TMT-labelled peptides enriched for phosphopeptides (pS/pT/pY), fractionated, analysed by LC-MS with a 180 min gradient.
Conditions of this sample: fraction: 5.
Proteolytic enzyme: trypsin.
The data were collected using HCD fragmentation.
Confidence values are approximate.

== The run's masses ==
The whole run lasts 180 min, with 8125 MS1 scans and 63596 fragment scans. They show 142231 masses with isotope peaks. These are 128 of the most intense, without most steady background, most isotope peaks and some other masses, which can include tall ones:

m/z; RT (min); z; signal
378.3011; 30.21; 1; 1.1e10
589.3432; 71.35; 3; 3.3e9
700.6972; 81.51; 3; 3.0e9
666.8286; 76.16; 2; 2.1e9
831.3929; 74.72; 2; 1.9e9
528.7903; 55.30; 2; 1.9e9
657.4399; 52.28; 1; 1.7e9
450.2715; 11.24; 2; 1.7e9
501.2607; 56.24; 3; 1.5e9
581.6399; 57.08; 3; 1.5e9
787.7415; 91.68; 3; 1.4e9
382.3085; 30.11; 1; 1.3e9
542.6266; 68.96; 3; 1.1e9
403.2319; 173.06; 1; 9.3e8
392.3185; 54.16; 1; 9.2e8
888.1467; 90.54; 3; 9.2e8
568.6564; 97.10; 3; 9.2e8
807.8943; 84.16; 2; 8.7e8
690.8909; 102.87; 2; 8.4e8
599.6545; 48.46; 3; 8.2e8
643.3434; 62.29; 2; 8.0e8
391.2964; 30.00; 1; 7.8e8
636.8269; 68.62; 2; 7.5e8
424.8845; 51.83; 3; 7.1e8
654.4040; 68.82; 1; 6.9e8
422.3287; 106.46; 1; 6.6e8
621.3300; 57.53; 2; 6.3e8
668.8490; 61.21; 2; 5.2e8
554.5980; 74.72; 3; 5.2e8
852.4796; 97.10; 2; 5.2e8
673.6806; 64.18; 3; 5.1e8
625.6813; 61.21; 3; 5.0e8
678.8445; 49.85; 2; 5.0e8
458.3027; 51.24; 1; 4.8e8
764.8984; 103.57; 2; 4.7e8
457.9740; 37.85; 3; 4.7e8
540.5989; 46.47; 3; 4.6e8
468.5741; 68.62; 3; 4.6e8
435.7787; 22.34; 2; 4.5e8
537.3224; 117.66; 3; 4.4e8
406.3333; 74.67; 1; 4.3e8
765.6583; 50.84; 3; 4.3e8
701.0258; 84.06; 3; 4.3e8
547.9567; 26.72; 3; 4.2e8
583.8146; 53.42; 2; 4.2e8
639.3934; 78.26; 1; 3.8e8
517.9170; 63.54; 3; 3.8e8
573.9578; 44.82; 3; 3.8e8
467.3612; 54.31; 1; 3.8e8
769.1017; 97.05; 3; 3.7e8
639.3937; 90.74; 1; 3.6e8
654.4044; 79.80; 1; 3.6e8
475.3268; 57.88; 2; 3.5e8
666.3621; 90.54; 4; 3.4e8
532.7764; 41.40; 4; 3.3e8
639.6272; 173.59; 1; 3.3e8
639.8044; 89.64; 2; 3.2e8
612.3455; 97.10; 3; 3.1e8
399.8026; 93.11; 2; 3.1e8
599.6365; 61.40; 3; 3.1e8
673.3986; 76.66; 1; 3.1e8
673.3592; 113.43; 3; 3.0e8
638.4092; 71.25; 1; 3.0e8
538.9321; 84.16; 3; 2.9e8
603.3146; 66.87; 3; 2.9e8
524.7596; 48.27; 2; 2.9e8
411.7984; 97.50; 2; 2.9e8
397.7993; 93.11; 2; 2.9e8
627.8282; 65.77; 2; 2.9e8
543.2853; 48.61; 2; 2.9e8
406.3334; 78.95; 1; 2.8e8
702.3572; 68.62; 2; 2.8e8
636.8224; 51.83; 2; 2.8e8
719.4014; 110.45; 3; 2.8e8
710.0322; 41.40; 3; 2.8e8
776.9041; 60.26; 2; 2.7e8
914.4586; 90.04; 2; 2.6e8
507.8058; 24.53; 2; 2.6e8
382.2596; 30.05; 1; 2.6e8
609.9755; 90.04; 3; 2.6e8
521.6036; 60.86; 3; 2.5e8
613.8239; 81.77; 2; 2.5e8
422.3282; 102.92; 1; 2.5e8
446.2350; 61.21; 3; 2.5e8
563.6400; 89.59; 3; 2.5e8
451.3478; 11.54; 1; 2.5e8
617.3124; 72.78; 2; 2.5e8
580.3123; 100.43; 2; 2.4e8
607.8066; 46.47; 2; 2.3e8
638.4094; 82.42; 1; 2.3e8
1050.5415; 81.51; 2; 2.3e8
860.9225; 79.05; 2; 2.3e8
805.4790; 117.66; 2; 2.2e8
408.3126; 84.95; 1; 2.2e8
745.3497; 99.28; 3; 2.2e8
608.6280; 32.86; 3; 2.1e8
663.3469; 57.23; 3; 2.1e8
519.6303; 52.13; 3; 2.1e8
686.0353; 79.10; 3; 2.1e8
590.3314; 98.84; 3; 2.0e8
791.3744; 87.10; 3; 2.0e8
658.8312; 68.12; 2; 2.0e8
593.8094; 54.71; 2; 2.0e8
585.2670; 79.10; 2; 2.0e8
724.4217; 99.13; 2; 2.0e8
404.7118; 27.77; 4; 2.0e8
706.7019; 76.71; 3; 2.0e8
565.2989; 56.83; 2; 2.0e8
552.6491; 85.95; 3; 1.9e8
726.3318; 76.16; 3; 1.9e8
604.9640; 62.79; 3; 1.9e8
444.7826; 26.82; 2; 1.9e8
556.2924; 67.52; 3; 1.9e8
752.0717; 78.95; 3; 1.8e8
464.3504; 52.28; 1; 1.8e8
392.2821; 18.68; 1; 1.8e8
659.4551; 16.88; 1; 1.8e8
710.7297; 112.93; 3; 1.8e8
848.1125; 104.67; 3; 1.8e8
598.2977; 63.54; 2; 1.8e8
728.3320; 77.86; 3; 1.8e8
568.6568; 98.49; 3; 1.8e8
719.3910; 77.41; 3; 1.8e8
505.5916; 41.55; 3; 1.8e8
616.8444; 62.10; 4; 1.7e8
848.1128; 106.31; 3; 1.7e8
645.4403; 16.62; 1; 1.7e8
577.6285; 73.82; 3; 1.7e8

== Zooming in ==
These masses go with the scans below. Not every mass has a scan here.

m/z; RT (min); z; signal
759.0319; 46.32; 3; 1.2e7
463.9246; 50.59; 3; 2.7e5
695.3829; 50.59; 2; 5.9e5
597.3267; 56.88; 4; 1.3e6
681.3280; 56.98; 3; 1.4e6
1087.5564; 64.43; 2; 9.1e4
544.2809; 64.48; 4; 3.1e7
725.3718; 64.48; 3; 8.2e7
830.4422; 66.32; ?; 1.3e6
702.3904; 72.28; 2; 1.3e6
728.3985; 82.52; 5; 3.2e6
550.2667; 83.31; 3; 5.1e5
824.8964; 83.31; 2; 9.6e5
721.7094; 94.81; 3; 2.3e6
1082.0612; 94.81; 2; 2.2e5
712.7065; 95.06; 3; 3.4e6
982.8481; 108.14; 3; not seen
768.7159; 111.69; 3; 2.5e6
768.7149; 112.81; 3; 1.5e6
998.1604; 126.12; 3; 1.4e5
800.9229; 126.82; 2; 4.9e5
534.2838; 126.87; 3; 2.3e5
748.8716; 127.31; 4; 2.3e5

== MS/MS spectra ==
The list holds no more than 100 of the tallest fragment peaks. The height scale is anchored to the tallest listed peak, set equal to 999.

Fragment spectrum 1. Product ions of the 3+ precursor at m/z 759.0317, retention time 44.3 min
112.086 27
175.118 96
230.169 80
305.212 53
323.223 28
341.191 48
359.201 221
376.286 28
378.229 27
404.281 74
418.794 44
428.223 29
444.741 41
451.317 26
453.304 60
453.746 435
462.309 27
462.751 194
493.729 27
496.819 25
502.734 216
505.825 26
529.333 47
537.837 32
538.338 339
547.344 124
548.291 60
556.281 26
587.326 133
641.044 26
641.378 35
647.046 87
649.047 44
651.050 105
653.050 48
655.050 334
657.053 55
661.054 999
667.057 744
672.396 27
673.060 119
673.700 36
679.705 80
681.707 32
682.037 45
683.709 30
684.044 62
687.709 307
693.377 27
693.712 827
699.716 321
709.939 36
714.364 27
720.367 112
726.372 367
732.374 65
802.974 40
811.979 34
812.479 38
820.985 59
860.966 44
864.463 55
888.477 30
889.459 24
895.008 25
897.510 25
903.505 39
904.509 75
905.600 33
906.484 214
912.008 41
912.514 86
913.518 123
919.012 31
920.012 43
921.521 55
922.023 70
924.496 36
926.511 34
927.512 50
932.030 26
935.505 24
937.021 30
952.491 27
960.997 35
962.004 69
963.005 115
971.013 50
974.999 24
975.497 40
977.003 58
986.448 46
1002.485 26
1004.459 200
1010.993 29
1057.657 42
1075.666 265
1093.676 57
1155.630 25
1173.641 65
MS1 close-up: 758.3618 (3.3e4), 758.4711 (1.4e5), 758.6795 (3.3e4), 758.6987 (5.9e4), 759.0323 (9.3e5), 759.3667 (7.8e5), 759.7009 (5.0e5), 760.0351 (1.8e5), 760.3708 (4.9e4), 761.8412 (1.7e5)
Candidates, best first: {"(tmtpro)-VK(tmtpro)S(ph)ST(ph)PPRQS(ph)PSR": 0.55, "(tmtpro)-VK(tmtpro)SS(ph)T(ph)PPRQS(ph)PSR": 0.45}
Explained peaks (best match): 112.086: imm R-NH3 | 175.118: y1 | 305.212: whole tag | 341.191: y3-H2O | 359.201: y3 | 376.286: a1 | 404.281: b1 | 418.794: b2²⁺ | 428.223: y4-H3PO4 | 453.304: b3-H3PO4²⁺ | 453.746: y8-H3PO4²⁺ | 493.729: y8-H2O²⁺ | 496.819: b4-H3PO4²⁺ | 502.734: y8²⁺ | 556.281: y5-H3PO4 | 587.326: b5-H3PO4²⁺ | 726.372: parent-H3PO4³⁺ | 905.600: b3-H3PO4 | 906.484: y8-H3PO4 | 986.448: y8-H2O | 1004.459: y8 | 1173.641: b5-H3PO4

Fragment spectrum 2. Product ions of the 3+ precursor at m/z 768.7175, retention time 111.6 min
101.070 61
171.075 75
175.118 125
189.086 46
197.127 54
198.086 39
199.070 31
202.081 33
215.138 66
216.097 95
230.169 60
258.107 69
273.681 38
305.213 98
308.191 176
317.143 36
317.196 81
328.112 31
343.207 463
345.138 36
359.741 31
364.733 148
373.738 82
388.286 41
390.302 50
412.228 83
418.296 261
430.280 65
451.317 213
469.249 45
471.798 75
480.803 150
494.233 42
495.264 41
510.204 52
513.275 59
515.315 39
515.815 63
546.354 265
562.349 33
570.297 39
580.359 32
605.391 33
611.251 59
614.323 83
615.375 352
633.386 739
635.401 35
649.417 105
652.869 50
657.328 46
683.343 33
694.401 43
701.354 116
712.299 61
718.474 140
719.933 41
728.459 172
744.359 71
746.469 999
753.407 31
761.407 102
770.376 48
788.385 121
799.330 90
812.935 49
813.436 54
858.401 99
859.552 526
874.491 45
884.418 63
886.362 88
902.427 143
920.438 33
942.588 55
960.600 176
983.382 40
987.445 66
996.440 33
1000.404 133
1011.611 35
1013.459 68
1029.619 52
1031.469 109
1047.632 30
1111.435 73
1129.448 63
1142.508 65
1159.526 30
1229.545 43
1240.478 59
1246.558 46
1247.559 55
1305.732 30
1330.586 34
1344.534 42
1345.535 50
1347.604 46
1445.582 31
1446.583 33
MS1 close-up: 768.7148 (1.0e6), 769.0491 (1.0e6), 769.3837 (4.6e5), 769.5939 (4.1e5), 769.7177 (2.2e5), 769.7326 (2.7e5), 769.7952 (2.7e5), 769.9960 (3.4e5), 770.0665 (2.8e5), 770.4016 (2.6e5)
Candidates, best first: {"(tmtpro)-LQSLLTSQENSSTTS(ph)PAR": 0.99}
Explained peaks: 101.070: imm Q | 171.075: int TS-H2O | 175.118: y1 | 189.086: int TS | 197.127: int LT-H2O | 198.086: int QS-H2O | 202.081: int NS | 215.138: int LT | 216.097: int QS | 258.107: int QE | 305.213: whole tag | 317.143: int TSQ | 343.207: y3 | 345.138: int SQE | 390.302: a1 | 412.228: y4-H3PO4 | 418.296: b1 | 510.204: y4 | 513.275: y5-H3PO4 | 546.354: b2 | 605.391: a3 | 611.251: y5 | 614.323: y6-H3PO4 | 615.375: b3-H2O | 633.386: b3 | 701.354: y7-H3PO4 | 712.299: y6 | 718.474: a4 | 728.459: b4-H2O | 746.469: b4 | 788.385: y8-H3PO4 | 799.330: y7 | 859.552: b5 | 886.362: y8 | 902.427: y9-H3PO4 | 942.588: b6-H2O | 960.600: b6 | 983.382: y9-NH3 | 1000.404: y9 | 1029.619: b7-H2O | 1031.469: y10-H3PO4 | 1047.632: b7 | 1111.435: y10-H2O | 1129.448: y10 | 1159.526: y11-H3PO4 | 1240.478: y11-NH3 | 1246.558: y12-H3PO4 | 1247.559: y12-H3PO4 iso1 | 1344.534: y12 | 1345.535: y12 iso1 | 1347.604: y13-H3PO4 | 1445.582: y13 | 1446.583: y13 iso1

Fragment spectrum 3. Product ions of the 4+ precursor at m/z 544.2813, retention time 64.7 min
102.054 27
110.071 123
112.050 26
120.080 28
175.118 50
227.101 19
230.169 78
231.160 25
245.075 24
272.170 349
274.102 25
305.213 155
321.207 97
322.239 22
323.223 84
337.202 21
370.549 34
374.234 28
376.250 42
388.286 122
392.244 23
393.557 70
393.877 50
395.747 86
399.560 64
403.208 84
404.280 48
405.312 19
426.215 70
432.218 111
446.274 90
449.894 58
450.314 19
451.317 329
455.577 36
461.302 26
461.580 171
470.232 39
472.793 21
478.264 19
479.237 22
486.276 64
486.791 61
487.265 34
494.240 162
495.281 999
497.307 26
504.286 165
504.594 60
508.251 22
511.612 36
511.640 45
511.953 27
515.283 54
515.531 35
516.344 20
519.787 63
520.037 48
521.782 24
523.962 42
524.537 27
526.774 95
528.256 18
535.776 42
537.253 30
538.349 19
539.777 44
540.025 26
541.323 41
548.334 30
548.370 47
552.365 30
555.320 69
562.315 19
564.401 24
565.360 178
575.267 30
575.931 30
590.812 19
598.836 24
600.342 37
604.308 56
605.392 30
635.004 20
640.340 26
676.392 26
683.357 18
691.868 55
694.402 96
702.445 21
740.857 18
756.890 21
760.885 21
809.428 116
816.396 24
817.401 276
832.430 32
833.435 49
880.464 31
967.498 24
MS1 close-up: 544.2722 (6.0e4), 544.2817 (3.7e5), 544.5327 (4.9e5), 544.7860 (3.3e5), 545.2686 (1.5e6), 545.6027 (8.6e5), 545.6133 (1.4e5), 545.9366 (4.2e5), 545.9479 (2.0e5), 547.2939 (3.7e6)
Candidates, best first: {"(tmtpro)-RLSES(ph)LHSADENK(tmtpro)": 0.80, "(tmtpro)-RLS(ph)ESLHSADENK(tmtpro)": 0.15}
Explained peaks (best match): 102.054: imm E | 110.071: imm H | 231.160: b1²⁺ | 274.102: int SAD | 305.213: whole tag | 403.208: b7³⁺ | 432.218: b8³⁺ | 451.317: y1 | 470.232: b5-H2O²⁺ | 479.237: b5²⁺ | 486.791: b6-H3PO4²⁺ | 494.240: b10³⁺ | 519.787: parent-H3PO4⁴⁺ | 520.037: parent-H3PO4⁴⁺ iso1 | 526.774: b6-H2O²⁺ | 535.776: b6²⁺ | 537.253: b11³⁺ | 539.777: parent-H2O⁴⁺ | 540.025: parent-NH3⁴⁺ | 548.334: y2-NH3 | 555.320: b7-H3PO4²⁺ | 565.360: y2 | 575.267: b12³⁺ | 598.836: b8-H3PO4²⁺ | 604.308: b7²⁺ | 676.392: y3-H2O | 691.868: b10-H3PO4²⁺ | 694.402: y3 | 740.857: b10²⁺ | 809.428: y4 | 880.464: y5 | 967.498: y6

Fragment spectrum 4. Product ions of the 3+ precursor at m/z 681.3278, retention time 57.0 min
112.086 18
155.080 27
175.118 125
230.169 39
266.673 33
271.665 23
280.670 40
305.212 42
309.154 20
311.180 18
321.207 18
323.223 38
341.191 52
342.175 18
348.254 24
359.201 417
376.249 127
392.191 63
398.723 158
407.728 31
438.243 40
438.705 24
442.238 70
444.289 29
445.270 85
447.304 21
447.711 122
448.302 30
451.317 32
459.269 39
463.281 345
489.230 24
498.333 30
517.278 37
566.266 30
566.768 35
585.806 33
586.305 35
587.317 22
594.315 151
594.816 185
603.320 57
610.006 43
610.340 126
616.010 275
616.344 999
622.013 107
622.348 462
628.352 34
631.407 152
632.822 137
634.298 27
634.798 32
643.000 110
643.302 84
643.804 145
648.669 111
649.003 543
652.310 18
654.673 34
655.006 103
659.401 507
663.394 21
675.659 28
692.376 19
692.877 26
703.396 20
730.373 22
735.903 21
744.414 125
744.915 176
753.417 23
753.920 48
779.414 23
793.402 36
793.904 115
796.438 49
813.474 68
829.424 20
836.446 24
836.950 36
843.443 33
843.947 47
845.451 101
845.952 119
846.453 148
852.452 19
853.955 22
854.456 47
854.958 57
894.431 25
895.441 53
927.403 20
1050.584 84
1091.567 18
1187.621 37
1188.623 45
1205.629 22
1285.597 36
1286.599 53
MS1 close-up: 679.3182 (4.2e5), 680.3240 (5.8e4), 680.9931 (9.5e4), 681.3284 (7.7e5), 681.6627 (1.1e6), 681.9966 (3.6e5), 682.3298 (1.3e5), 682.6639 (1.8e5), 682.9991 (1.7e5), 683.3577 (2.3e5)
Candidates, best first: {"(tmtpro)-ASPVPGPGT(ph)PTRT(ph)PSR": 0.95}
Explained peaks: 112.086: imm R-NH3 | 175.118: y1 | 305.212: whole tag | 309.154: int PGPG | 341.191: y3-H2O | 342.175: y3-NH3 | 348.254: a1 | 359.201: y3 | 376.249: b1 | 398.723: y7-H3PO4²⁺ | 438.705: y7-H2O²⁺ | 442.238: y4-H3PO4 | 445.270: b2-H2O | 447.711: y7²⁺ | 463.281: b2 | 489.230: y8-H3PO4²⁺ | 566.266: y10-H3PO4²⁺ | 566.768: y10-H3PO4²⁺ iso1 | 631.407: a4 | 643.302: y12-H3PO4²⁺ | 648.669: parent-H3PO4³⁺ | 659.401: b4 | 793.402: b13-H3PO4²⁺ | 796.438: y7-H3PO4 | 813.474: b6 | 1050.584: b9-H3PO4 | 1285.597: y12-H3PO4 | 1286.599: y12-H3PO4 iso1

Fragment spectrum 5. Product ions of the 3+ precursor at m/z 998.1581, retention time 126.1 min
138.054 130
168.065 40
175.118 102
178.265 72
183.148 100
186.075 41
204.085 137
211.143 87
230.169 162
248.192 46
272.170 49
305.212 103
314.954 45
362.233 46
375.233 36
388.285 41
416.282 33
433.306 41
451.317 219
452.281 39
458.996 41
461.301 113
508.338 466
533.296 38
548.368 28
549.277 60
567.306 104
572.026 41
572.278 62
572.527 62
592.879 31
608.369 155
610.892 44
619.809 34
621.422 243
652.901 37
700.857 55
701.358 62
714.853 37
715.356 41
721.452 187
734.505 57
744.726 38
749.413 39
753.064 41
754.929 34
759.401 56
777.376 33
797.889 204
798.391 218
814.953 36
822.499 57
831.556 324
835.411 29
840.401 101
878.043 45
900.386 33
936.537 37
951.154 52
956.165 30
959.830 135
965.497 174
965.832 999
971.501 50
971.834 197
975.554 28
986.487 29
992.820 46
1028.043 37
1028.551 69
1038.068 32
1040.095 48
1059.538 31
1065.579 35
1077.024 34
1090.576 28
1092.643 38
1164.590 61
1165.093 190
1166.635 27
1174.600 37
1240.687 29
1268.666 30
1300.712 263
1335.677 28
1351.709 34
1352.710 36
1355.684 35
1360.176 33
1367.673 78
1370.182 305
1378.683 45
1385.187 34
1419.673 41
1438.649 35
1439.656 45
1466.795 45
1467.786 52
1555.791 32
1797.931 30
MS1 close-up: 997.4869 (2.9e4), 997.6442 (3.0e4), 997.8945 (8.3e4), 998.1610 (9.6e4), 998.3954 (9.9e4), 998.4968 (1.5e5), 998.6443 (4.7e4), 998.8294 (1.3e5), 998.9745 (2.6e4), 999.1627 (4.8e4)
Candidates, best first: {"(tmtpro)-FDGSETRPFSPS(ph)PLNNISSTVTVR": 0.85}
Explained peaks: 175.118: y1 | 305.212: whole tag | 375.233: y3 | 452.281: b1 | 549.277: b7²⁺ | 567.306: b2 | 714.853: b10²⁺ | 715.356: b10²⁺ iso1 | 749.413: y7 | 797.889: b12-H3PO4²⁺ | 798.391: b12-H3PO4²⁺ iso1 | 840.401: b5 | 965.497: parent-H3PO4³⁺ | 1028.043: y19-H3PO4²⁺ | 1028.551: y19-H3PO4²⁺ iso1 | 1077.024: y19²⁺ | 1090.576: y10 | 1164.590: y22-H3PO4²⁺ | 1300.712: y12 | 1466.795: y14-H3PO4 | 1467.786: y14-H3PO4 iso1 | 1797.931: y17-H3PO4

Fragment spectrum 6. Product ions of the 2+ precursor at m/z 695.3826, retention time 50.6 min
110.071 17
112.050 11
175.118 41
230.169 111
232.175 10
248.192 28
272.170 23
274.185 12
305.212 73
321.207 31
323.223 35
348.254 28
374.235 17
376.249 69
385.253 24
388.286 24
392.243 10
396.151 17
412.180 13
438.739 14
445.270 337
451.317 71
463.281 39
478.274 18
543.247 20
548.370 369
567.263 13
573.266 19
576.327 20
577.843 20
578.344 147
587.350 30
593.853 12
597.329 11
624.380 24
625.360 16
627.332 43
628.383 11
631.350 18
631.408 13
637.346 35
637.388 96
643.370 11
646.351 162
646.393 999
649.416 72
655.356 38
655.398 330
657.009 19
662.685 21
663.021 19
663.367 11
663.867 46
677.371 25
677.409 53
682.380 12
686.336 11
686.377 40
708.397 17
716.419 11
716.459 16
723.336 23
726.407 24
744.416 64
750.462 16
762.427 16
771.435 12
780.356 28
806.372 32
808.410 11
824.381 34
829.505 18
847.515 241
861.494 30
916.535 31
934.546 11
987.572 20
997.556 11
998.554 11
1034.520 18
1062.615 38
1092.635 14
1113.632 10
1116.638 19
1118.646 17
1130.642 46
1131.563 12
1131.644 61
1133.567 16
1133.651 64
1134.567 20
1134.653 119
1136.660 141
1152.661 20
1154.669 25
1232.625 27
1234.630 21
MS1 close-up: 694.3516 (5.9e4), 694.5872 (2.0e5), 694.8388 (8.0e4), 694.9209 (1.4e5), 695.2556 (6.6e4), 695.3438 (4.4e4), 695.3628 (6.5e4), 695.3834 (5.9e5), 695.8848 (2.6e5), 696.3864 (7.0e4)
Candidates, best first: {"(tmtpro)-AS(ph)PTTPK(tmtpro)": 0.99}
Explained peaks: 305.212: whole tag | 348.254: a1 | 376.249: b1 | 445.270: b2-H3PO4 | 451.317: y1 | 543.247: b2 | 548.370: y2 | 631.408: y3-H2O | 643.370: b4-H3PO4 | 646.393: parent-H3PO4²⁺ | 649.416: y3 | 686.377: parent-H2O²⁺ | 723.336: b4-H2O | 744.416: b5-H3PO4 | 750.462: y4 | 824.381: b5-H2O | 829.505: y5-H2O | 847.515: y5 | 916.535: y6-H3PO4

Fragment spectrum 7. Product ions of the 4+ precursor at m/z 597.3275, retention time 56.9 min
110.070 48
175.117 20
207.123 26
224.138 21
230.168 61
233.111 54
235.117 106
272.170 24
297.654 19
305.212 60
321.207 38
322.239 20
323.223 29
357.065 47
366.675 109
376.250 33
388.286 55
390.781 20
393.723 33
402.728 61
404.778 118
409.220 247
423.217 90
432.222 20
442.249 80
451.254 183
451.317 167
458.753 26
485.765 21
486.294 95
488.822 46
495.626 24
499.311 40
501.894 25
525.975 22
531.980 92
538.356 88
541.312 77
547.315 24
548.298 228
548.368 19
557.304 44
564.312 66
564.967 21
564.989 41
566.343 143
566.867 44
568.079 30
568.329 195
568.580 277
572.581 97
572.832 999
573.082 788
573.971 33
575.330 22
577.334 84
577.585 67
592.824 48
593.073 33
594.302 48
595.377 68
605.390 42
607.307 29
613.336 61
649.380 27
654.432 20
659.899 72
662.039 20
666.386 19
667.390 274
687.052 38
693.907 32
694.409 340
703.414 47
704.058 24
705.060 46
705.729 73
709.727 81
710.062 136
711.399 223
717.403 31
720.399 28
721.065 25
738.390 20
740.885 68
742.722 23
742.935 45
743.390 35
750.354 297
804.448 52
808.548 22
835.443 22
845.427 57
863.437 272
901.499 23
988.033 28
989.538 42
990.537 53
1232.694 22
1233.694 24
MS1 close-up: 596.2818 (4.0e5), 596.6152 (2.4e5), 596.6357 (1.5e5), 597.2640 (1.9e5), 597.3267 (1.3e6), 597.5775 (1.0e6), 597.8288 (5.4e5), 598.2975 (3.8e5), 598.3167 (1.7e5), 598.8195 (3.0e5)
Candidates, best first: {"(tmtpro)-AK(tmtpro)PAVGGES(ph)PHTDK(tmtpro)": 0.99}
Explained peaks: 110.070: imm H | 305.212: whole tag | 376.250: b1 | 393.723: y4-H2O²⁺ | 402.728: y4²⁺ | 404.778: b2²⁺ | 442.249: y5-H2O²⁺ | 451.254: y5²⁺ | 451.317: y1 | 485.765: y6-H3PO4²⁺ | 488.822: b4²⁺ | 538.356: b5²⁺ | 566.343: y2 | 566.867: b6²⁺ | 572.832: parent-H3PO4⁴⁺ | 573.082: parent-H3PO4⁴⁺ iso1 | 573.971: b11³⁺ | 592.824: parent-H2O⁴⁺ | 593.073: parent-NH3⁴⁺ | 595.377: b7²⁺ | 607.307: y9-H3PO4²⁺ | 649.380: y3-H2O | 659.899: b8²⁺ | 667.390: y3 | 694.409: b9-H3PO4²⁺ | 740.885: y12-H3PO4²⁺ | 742.935: b10-H3PO4²⁺ | 743.390: b9²⁺ | 804.448: y4 | 808.548: b2 | 901.499: y5

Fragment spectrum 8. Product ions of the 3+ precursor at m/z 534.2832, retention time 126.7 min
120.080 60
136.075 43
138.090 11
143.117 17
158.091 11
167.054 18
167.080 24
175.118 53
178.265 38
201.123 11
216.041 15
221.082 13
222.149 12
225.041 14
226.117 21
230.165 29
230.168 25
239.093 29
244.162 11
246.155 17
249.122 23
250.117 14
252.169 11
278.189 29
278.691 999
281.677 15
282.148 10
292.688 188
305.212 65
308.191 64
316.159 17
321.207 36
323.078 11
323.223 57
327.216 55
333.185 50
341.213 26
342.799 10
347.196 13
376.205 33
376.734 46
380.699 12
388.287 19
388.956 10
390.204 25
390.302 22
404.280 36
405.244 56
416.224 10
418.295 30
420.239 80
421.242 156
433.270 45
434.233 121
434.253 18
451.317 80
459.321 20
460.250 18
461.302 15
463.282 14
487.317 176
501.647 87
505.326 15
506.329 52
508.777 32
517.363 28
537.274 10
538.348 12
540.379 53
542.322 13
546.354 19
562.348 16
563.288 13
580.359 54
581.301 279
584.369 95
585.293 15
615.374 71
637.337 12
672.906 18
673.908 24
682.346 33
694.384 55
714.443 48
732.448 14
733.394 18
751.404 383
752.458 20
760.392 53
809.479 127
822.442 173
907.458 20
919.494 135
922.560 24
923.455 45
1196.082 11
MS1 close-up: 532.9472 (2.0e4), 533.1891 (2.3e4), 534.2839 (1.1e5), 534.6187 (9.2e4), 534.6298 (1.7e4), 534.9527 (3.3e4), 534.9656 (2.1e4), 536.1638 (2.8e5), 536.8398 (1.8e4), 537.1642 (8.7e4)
Candidates, best first: {"(tmtpro)-LS(ph)PPAGLFTSAR": 0.99}
Explained peaks: 120.080: imm F | 158.091: y1-NH3 | 175.118: y1 | 226.117: int PAG | 246.155: y2 | 282.148: y5-H2O²⁺ | 305.212: whole tag | 316.159: y3-NH3 | 333.185: y3 | 376.205: y7²⁺ | 390.302: a1 | 416.224: y4-H2O | 418.295: b1 | 434.233: y4 | 460.250: y9²⁺ | 487.317: b2-H3PO4 | 508.777: y10²⁺ | 563.288: y5-H2O | 581.301: y5 | 584.369: b3-H3PO4 | 585.293: b2 | 682.346: b3 | 694.384: y6 | 733.394: y7-H2O | 751.404: y7 | 752.458: b5-H3PO4 | 809.479: b6-H3PO4 | 822.442: y8 | 907.458: b6 | 919.494: y9 | 922.560: b7-H3PO4

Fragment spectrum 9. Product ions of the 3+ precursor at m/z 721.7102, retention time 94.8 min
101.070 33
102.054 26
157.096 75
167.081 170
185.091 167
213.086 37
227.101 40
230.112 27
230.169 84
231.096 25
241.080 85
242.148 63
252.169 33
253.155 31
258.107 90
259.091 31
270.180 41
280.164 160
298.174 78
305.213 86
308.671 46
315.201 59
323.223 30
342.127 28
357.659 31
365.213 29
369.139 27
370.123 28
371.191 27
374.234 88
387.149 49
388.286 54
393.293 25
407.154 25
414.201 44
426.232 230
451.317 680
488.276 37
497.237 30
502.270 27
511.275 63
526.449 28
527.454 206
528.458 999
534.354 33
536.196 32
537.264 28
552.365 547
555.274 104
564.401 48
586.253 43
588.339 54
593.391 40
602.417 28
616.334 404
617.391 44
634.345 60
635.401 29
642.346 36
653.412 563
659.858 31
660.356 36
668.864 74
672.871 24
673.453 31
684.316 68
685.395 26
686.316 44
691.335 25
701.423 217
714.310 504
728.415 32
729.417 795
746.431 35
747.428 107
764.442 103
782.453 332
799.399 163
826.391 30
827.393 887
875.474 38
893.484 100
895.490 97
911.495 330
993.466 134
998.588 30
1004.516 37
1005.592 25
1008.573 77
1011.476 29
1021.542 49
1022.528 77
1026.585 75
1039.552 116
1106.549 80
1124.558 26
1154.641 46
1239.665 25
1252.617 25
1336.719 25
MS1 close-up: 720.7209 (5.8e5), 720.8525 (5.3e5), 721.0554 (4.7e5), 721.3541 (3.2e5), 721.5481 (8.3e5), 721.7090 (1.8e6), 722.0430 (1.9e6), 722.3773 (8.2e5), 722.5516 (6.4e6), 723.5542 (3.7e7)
Candidates, best first: {"(tmtpro)-S(ph)GGQLPSLQEETTK(tmtpro)": 0.98}
Explained peaks: 101.070: imm Q | 102.054: imm E | 157.096: int PS-CO | 167.081: int PS-H2O | 185.091: int PS | 213.086: int ET-H2O | 230.112: int QE-CO | 231.096: int ET | 241.080: int EE-H2O | 242.148: int QL | 258.107: int QE | 259.091: int EE | 280.164: int LPS-H2O | 298.174: int LPS | 305.213: whole tag | 369.139: int QEE-H2O | 371.191: int LQE | 387.149: int QEE | 426.232: int QLPS | 451.317: y1 | 488.276: b3-H3PO4 | 511.275: y6-H2O²⁺ | 534.354: y2-H2O | 552.365: y2 | 555.274: int PSLQE | 586.253: b3 | 616.334: b4-H3PO4 | 635.401: y3-H2O | 653.412: y3 | 659.858: y9-H2O²⁺ | 660.356: y9-NH3²⁺ | 668.864: y9²⁺ | 684.316: int PSLQEE | 686.316: a4 | 714.310: b4 | 729.417: b5-H3PO4 | 764.442: y4-H2O | 782.453: y4 | 799.399: a5 | 827.393: b5 | 893.484: y5-H2O | 911.495: y5 | 993.466: b7-H2O | 1011.476: b7 | 1021.542: y6-H2O | 1022.528: y6-NH3 | 1026.585: b8-H3PO4 | 1039.552: y6 | 1106.549: b8-H2O | 1124.558: b8 | 1154.641: b9-H3PO4 | 1239.665: y8 | 1252.617: b9 | 1336.719: y9

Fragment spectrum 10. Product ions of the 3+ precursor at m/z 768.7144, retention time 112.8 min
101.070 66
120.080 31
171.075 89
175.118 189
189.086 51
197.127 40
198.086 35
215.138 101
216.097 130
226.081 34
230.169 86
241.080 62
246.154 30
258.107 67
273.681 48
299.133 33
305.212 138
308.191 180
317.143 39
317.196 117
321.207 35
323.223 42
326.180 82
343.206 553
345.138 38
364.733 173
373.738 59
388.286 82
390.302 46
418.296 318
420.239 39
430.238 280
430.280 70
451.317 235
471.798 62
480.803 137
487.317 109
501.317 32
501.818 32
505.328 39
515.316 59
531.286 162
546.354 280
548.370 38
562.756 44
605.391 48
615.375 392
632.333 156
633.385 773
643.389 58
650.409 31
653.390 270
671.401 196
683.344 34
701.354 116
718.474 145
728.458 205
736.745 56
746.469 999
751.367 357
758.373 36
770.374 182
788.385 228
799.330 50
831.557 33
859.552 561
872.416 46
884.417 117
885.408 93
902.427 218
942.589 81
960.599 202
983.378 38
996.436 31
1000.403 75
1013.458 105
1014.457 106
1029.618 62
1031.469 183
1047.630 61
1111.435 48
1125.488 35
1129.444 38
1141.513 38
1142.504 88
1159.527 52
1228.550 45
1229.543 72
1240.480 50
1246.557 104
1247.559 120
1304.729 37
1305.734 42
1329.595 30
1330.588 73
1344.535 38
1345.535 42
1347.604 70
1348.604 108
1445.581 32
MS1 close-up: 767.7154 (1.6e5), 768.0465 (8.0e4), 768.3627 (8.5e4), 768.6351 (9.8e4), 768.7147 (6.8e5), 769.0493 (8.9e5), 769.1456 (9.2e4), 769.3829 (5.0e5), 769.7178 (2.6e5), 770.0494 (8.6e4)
The same precursor as scan 2. A modification may sit on another residue here, which would move the fragments between the two sites. The peaks in common include that scan's b7, y1, y3, y7, y9, y10, y12 and y13.
Candidates, best first: {"(tmtpro)-LQSLLTSQENSS(ph)TTSPAR": 0.98}
Explained peaks: 101.070: imm Q | 171.075: int TS-H2O | 175.118: y1 | 189.086: int TS | 197.127: int LT-H2O | 198.086: int QS-H2O | 215.138: int LT | 216.097: int QS | 246.154: y2 | 258.107: int QE | 299.133: int TSQ-H2O | 305.212: whole tag | 317.143: int TSQ | 326.180: y3-NH3 | 343.206: y3 | 345.138: int SQE | 390.302: a1 | 418.296: b1 | 430.238: y4 | 531.286: y5 | 546.354: b2 | 605.391: a3 | 615.375: b3-H2O | 632.333: y6 | 633.385: b3 | 701.354: y7-H3PO4 | 718.474: a4 | 728.458: b4-H2O | 746.469: b4 | 788.385: y8-H3PO4 | 799.330: y7 | 831.557: a5 | 859.552: b5 | 902.427: y9-H3PO4 | 942.589: b6-H2O | 960.599: b6 | 983.378: y9-NH3 | 1000.403: y9 | 1029.618: b7-H2O | 1031.469: y10-H3PO4 | 1047.630: b7 | 1111.435: y10-H2O | 1129.444: y10 | 1159.527: y11-H3PO4 | 1240.480: y11-NH3 | 1246.557: y12-H3PO4 | 1247.559: y12-H3PO4 iso1 | 1304.729: b9 | 1305.734: b9 iso1 | 1344.535: y12 | 1345.535: y12 iso1 | 1347.604: y13-H3PO4 | 1348.604: y13-H3PO4 iso1 | 1445.581: y13

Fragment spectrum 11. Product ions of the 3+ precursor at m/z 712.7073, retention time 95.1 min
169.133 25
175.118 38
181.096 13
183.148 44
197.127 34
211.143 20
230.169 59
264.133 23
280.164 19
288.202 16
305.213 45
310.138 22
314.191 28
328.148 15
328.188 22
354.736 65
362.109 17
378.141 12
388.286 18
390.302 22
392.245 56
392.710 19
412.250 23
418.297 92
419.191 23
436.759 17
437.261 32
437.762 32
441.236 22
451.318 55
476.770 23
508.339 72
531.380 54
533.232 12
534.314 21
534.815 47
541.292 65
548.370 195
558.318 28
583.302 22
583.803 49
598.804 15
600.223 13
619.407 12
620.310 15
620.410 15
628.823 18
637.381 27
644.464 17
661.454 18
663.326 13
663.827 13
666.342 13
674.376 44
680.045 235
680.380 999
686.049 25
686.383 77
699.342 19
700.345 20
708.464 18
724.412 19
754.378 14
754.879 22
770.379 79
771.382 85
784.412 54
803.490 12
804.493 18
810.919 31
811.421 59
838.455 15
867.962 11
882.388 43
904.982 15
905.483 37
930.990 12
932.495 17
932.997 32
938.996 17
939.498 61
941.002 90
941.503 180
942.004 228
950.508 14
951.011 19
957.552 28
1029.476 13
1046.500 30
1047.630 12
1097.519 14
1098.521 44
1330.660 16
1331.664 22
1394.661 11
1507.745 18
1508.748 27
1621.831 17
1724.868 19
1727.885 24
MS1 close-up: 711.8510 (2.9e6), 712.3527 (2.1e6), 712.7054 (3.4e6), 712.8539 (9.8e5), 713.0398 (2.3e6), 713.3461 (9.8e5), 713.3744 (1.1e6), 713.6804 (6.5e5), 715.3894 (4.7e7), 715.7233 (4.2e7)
Candidates, best first: {"(tmtpro)-LLLS(ph)EDEEDTK(tmtpro)R": 0.98}
Explained peaks: 175.118: y1 | 305.213: whole tag | 354.736: y3²⁺ | 390.302: a1 | 412.250: y4²⁺ | 418.297: b1 | 476.770: y5²⁺ | 531.380: b2 | 541.292: y6²⁺ | 598.804: y7²⁺ | 644.464: b3 | 663.326: y8²⁺ | 663.827: y8²⁺ iso1 | 680.045: parent-H3PO4³⁺ | 708.464: y3 | 754.378: y10-H3PO4²⁺ | 754.879: y10-H3PO4²⁺ iso1 | 810.919: y11-H3PO4²⁺ | 811.421: y11-H3PO4²⁺ iso1 | 957.552: b6-H3PO4 | 1330.660: b9-H3PO4 | 1331.664: b9-H3PO4 iso1 | 1394.661: y9-H3PO4 | 1507.745: y10-H3PO4 | 1508.748: y10-H3PO4 iso1

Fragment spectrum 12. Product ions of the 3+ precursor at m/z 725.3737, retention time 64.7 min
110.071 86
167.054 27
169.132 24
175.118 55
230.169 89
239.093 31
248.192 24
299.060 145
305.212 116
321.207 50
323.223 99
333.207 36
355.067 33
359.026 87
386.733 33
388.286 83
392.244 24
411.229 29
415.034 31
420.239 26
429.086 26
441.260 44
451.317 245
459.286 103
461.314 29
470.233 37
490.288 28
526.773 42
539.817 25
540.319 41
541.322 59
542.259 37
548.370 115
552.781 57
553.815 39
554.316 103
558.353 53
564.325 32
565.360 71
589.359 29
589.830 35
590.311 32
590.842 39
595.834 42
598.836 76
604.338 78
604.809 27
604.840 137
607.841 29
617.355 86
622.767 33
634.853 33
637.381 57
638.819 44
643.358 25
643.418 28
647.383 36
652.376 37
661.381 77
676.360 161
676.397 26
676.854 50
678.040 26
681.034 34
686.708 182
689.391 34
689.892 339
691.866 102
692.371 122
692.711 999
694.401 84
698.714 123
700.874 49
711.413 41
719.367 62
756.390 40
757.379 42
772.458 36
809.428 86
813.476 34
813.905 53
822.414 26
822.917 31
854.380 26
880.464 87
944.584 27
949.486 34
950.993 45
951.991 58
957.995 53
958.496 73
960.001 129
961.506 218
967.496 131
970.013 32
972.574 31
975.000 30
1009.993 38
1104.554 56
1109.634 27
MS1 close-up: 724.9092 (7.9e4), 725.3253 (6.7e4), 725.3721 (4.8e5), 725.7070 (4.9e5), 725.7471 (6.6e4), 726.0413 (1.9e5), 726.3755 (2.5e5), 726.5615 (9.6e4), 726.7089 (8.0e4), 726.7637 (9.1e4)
Candidates, best first: {"(tmtpro)-RLS(ph)ESLHSADENK(tmtpro)": 0.85, "(tmtpro)-RLSES(ph)LHSADENK(tmtpro)": 0.05}
Explained peaks (best match): 110.071: imm H | 305.212: whole tag | 386.733: b4-H3PO4²⁺ | 451.317: y1 | 461.314: b1 | 470.233: b5-H2O²⁺ | 526.773: b6-H2O²⁺ | 552.781: y7²⁺ | 565.360: y2 | 598.836: b8-H3PO4²⁺ | 638.819: b8-H2O²⁺ | 643.418: b3-H3PO4 | 676.397: y3-H2O | 691.866: b10-H3PO4²⁺ | 692.371: b10-H3PO4²⁺ iso1 | 692.711: parent-H3PO4³⁺ | 694.401: y3 | 719.367: parent-H2O³⁺ | 756.390: b11-H3PO4²⁺ | 772.458: b4-H3PO4 | 809.428: y4 | 880.464: y5 | 949.486: y6-H2O | 967.496: y6 | 972.574: b6-H3PO4 | 1104.554: y7 | 1109.634: b7-H3PO4

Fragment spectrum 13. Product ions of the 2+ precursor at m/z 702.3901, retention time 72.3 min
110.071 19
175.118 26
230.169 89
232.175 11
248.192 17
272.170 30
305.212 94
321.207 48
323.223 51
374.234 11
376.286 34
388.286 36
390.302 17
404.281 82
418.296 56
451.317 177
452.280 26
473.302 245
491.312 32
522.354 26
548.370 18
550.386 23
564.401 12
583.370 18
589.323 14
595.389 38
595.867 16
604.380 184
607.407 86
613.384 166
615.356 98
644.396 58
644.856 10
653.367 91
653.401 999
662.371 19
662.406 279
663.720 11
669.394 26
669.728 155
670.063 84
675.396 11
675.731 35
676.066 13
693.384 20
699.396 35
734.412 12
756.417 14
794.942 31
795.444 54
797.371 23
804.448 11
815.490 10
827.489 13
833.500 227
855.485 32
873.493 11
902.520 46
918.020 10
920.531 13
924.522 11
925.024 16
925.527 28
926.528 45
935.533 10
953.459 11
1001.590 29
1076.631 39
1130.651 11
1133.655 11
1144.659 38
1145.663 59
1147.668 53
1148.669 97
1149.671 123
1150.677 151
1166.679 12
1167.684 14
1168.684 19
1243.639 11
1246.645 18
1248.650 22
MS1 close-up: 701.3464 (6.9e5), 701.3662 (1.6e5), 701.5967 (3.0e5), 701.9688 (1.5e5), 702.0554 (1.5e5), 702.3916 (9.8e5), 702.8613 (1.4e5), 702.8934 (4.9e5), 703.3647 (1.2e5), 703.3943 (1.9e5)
Candidates, best first: {"(tmtpro)-VS(ph)PEGVK(tmtpro)": 0.99}
Explained peaks: 305.212: whole tag | 376.286: a1 | 404.281: b1 | 451.317: y1 | 473.302: b2-H3PO4 | 550.386: y2 | 607.407: y3 | 653.401: parent-H3PO4²⁺ | 693.384: parent-H2O²⁺ | 699.396: b4-H3PO4 | 756.417: b5-H3PO4 | 797.371: b4 | 815.490: y5-H2O | 833.500: y5 | 855.485: b6-H3PO4 | 902.520: y6-H3PO4 | 953.459: b6

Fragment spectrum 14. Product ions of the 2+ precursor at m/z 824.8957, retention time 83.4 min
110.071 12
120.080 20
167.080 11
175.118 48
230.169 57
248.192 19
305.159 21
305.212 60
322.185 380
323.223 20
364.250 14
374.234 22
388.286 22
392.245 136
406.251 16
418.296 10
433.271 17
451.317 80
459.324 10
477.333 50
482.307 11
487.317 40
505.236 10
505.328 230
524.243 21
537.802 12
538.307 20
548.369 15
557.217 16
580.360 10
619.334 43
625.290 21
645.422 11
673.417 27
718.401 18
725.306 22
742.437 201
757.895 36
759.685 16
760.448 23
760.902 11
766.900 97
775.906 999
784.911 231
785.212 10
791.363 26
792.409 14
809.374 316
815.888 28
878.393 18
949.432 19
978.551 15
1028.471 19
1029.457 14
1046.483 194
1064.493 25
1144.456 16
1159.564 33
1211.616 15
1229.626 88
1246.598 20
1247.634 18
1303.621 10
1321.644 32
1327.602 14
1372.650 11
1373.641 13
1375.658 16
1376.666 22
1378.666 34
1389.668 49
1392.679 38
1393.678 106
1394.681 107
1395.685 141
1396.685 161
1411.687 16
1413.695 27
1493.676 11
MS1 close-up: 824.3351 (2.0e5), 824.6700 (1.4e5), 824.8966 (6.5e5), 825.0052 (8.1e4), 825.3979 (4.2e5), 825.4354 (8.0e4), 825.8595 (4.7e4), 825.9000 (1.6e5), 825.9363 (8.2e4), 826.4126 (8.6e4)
Candidates, best first: {"(tmtpro)-SLPAS(ph)PSTSDFR": 0.95}
Explained peaks: 120.080: imm F | 175.118: y1 | 305.159: y2-NH3 | 305.212: whole tag | 322.185: y2 | 364.250: a1 | 392.245: b1 | 477.333: a2 | 487.317: b2-H2O | 505.328: b2 | 524.243: y4 | 625.290: y5 | 645.422: a4 | 673.417: b4 | 742.437: b5-H3PO4 | 775.906: parent-H3PO4²⁺ | 791.363: y7-H2O | 809.374: y7 | 815.888: parent-H2O²⁺ | 878.393: y8-H3PO4 | 949.432: y9-H3PO4 | 1046.483: y10-H3PO4 | 1144.456: y10 | 1159.564: y11-H3PO4 | 1229.626: b10-H3PO4 | 1327.602: b10

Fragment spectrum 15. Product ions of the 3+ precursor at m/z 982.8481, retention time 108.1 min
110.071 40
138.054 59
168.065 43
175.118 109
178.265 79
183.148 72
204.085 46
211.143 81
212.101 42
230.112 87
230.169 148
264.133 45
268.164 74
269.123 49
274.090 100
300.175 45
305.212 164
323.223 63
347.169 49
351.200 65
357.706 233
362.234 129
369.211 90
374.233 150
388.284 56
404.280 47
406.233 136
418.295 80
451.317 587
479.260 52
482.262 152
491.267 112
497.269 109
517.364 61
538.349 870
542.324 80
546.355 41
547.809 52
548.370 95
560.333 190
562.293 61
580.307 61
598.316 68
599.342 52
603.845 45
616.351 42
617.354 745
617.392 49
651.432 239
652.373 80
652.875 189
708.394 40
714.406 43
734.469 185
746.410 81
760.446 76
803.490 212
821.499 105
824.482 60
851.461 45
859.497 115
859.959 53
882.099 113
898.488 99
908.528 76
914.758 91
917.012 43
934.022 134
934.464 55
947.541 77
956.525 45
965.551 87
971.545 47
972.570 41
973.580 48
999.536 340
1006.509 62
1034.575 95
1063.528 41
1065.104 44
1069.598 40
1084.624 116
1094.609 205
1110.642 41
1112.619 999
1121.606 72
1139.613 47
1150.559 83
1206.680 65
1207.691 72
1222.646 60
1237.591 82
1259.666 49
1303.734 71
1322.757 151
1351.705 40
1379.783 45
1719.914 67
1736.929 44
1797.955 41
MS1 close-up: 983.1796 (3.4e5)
Candidates, best first: {"(tmtpro)-GPTGPPSTLPLGTQTSSGSST(ph)LSK(tmtpro)": 0.90, "(tmtpro)-GPTGPPSTLPLGTQTSSGSS(ph)TLSK(tmtpro)": 0.10}
Explained peaks (best match): 183.148: int LP-CO | 211.143: int LP | 212.101: int TQ-H2O | 230.112: int TQ | 268.164: int PLG | 305.212: whole tag | 362.234: b1 | 369.211: int PLGT | 451.317: y1 | 497.269: int PLGTQ | 538.349: y2 | 542.324: b3-H2O | 560.333: b3 | 598.316: int PLGTQT | 599.342: b4-H2O | 617.354: b4 | 651.432: y3 | 714.406: b5 | 734.469: y4-H3PO4 | 821.499: y5-H3PO4 | 898.488: b7 | 908.528: y6-H3PO4 | 965.551: y7-H3PO4 | 971.545: a8 | 999.536: b8 | 1006.509: y6 | 1063.528: y7 | 1084.624: a9 | 1094.609: b9-H2O | 1112.619: b9 | 1139.613: y9-H3PO4 | 1150.559: y8 | 1237.591: y9 | 1322.757: b11 | 1379.783: b12 | 1736.929: y15-H3PO4

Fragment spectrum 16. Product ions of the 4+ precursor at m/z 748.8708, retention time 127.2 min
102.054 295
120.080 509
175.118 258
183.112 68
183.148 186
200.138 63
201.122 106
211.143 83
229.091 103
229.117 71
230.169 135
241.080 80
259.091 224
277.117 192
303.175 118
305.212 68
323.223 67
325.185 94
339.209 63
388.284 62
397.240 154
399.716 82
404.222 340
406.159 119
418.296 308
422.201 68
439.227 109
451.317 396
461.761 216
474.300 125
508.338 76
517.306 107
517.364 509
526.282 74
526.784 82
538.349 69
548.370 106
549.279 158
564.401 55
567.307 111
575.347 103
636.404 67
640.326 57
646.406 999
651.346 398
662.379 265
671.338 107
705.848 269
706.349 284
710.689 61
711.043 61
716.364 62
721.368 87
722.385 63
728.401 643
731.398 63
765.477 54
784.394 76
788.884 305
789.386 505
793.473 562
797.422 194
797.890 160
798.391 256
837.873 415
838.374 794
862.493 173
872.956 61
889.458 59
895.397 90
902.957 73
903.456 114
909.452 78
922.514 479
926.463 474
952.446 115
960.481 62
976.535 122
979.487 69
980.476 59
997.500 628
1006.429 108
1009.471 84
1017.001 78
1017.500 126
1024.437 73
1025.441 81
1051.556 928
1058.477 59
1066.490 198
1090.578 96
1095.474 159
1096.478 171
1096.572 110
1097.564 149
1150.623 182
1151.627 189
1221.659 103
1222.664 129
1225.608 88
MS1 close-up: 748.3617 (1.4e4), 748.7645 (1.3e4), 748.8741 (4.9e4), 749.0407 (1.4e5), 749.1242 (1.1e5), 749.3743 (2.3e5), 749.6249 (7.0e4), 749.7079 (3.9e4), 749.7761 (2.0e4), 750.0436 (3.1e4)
Same neutral mass as scan 5, in a different charge state. A modification may sit on another residue here, which would move the fragments between the two sites. The peaks in common include scan 5's b2, b7²⁺, y1 and y10.
Candidates, best first: {"(tmtpro)-FDGSETRPFS(ph)PSPLNNISSTVTVR": 0.90}
Explained peaks: 102.054: imm E | 120.080: imm F | 175.118: y1 | 305.212: whole tag | 325.185: int PLN | 439.227: int PLNN | 474.300: y4 | 549.279: b7²⁺ | 567.307: b2 | 575.347: y5 | 662.379: y6 | 671.338: b9²⁺ | 705.848: b10-H3PO4²⁺ | 706.349: b10-H3PO4²⁺ iso1 | 731.398: y7-H2O | 797.890: b12-H3PO4²⁺ | 798.391: b12-H3PO4²⁺ iso1 | 837.873: b12-H2O²⁺ | 838.374: b12-H2O²⁺ iso1 | 862.493: y8 | 895.397: b13²⁺ | 902.957: b14-H3PO4²⁺ | 903.456: b14-H3PO4²⁺ iso1 | 976.535: y9 | 1017.001: b16-H3PO4²⁺ | 1017.500: y18-H2O²⁺ | 1090.578: y10

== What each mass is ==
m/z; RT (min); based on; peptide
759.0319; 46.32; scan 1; (tmtpro)-VK(tmtpro)S(ph)ST(ph)PPRQS(ph)PSR (site uncertain)
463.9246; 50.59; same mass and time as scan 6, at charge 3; (tmtpro)-AS(ph)PTTPK(tmtpro)
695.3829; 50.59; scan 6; (tmtpro)-AS(ph)PTTPK(tmtpro)
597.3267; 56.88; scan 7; (tmtpro)-AK(tmtpro)PAVGGES(ph)PHTDK(tmtpro)
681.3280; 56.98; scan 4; (tmtpro)-ASPVPGPGT(ph)PTRT(ph)PSR
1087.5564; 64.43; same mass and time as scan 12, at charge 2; (tmtpro)-RLS(ph)ESLHSADENK(tmtpro) (site uncertain)
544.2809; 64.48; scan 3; (tmtpro)-RLSES(ph)LHSADENK(tmtpro) (site uncertain)
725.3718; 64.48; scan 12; (tmtpro)-RLS(ph)ESLHSADENK(tmtpro) (site uncertain)
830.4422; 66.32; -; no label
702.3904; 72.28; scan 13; (tmtpro)-VS(ph)PEGVK(tmtpro)
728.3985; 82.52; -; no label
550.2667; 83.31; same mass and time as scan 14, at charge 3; (tmtpro)-SLPAS(ph)PSTSDFR
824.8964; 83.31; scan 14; (tmtpro)-SLPAS(ph)PSTSDFR
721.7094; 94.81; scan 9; (tmtpro)-S(ph)GGQLPSLQEETTK(tmtpro)
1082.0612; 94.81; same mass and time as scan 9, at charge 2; (tmtpro)-S(ph)GGQLPSLQEETTK(tmtpro)
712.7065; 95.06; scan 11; (tmtpro)-LLLS(ph)EDEEDTK(tmtpro)R
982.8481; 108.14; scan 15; (tmtpro)-GPTGPPSTLPLGTQTSSGSST(ph)LSK(tmtpro) (site uncertain)
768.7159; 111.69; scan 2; (tmtpro)-LQSLLTSQENSSTTS(ph)PAR
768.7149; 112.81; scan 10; (tmtpro)-LQSLLTSQENSS(ph)TTSPAR
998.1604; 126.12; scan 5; (tmtpro)-FDGSETRPFSPS(ph)PLNNISSTVTVR
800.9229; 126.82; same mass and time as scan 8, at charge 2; (tmtpro)-LS(ph)PPAGLFTSAR
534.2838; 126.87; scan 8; (tmtpro)-LS(ph)PPAGLFTSAR
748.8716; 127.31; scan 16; (tmtpro)-FDGSETRPFS(ph)PSPLNNISSTVTVR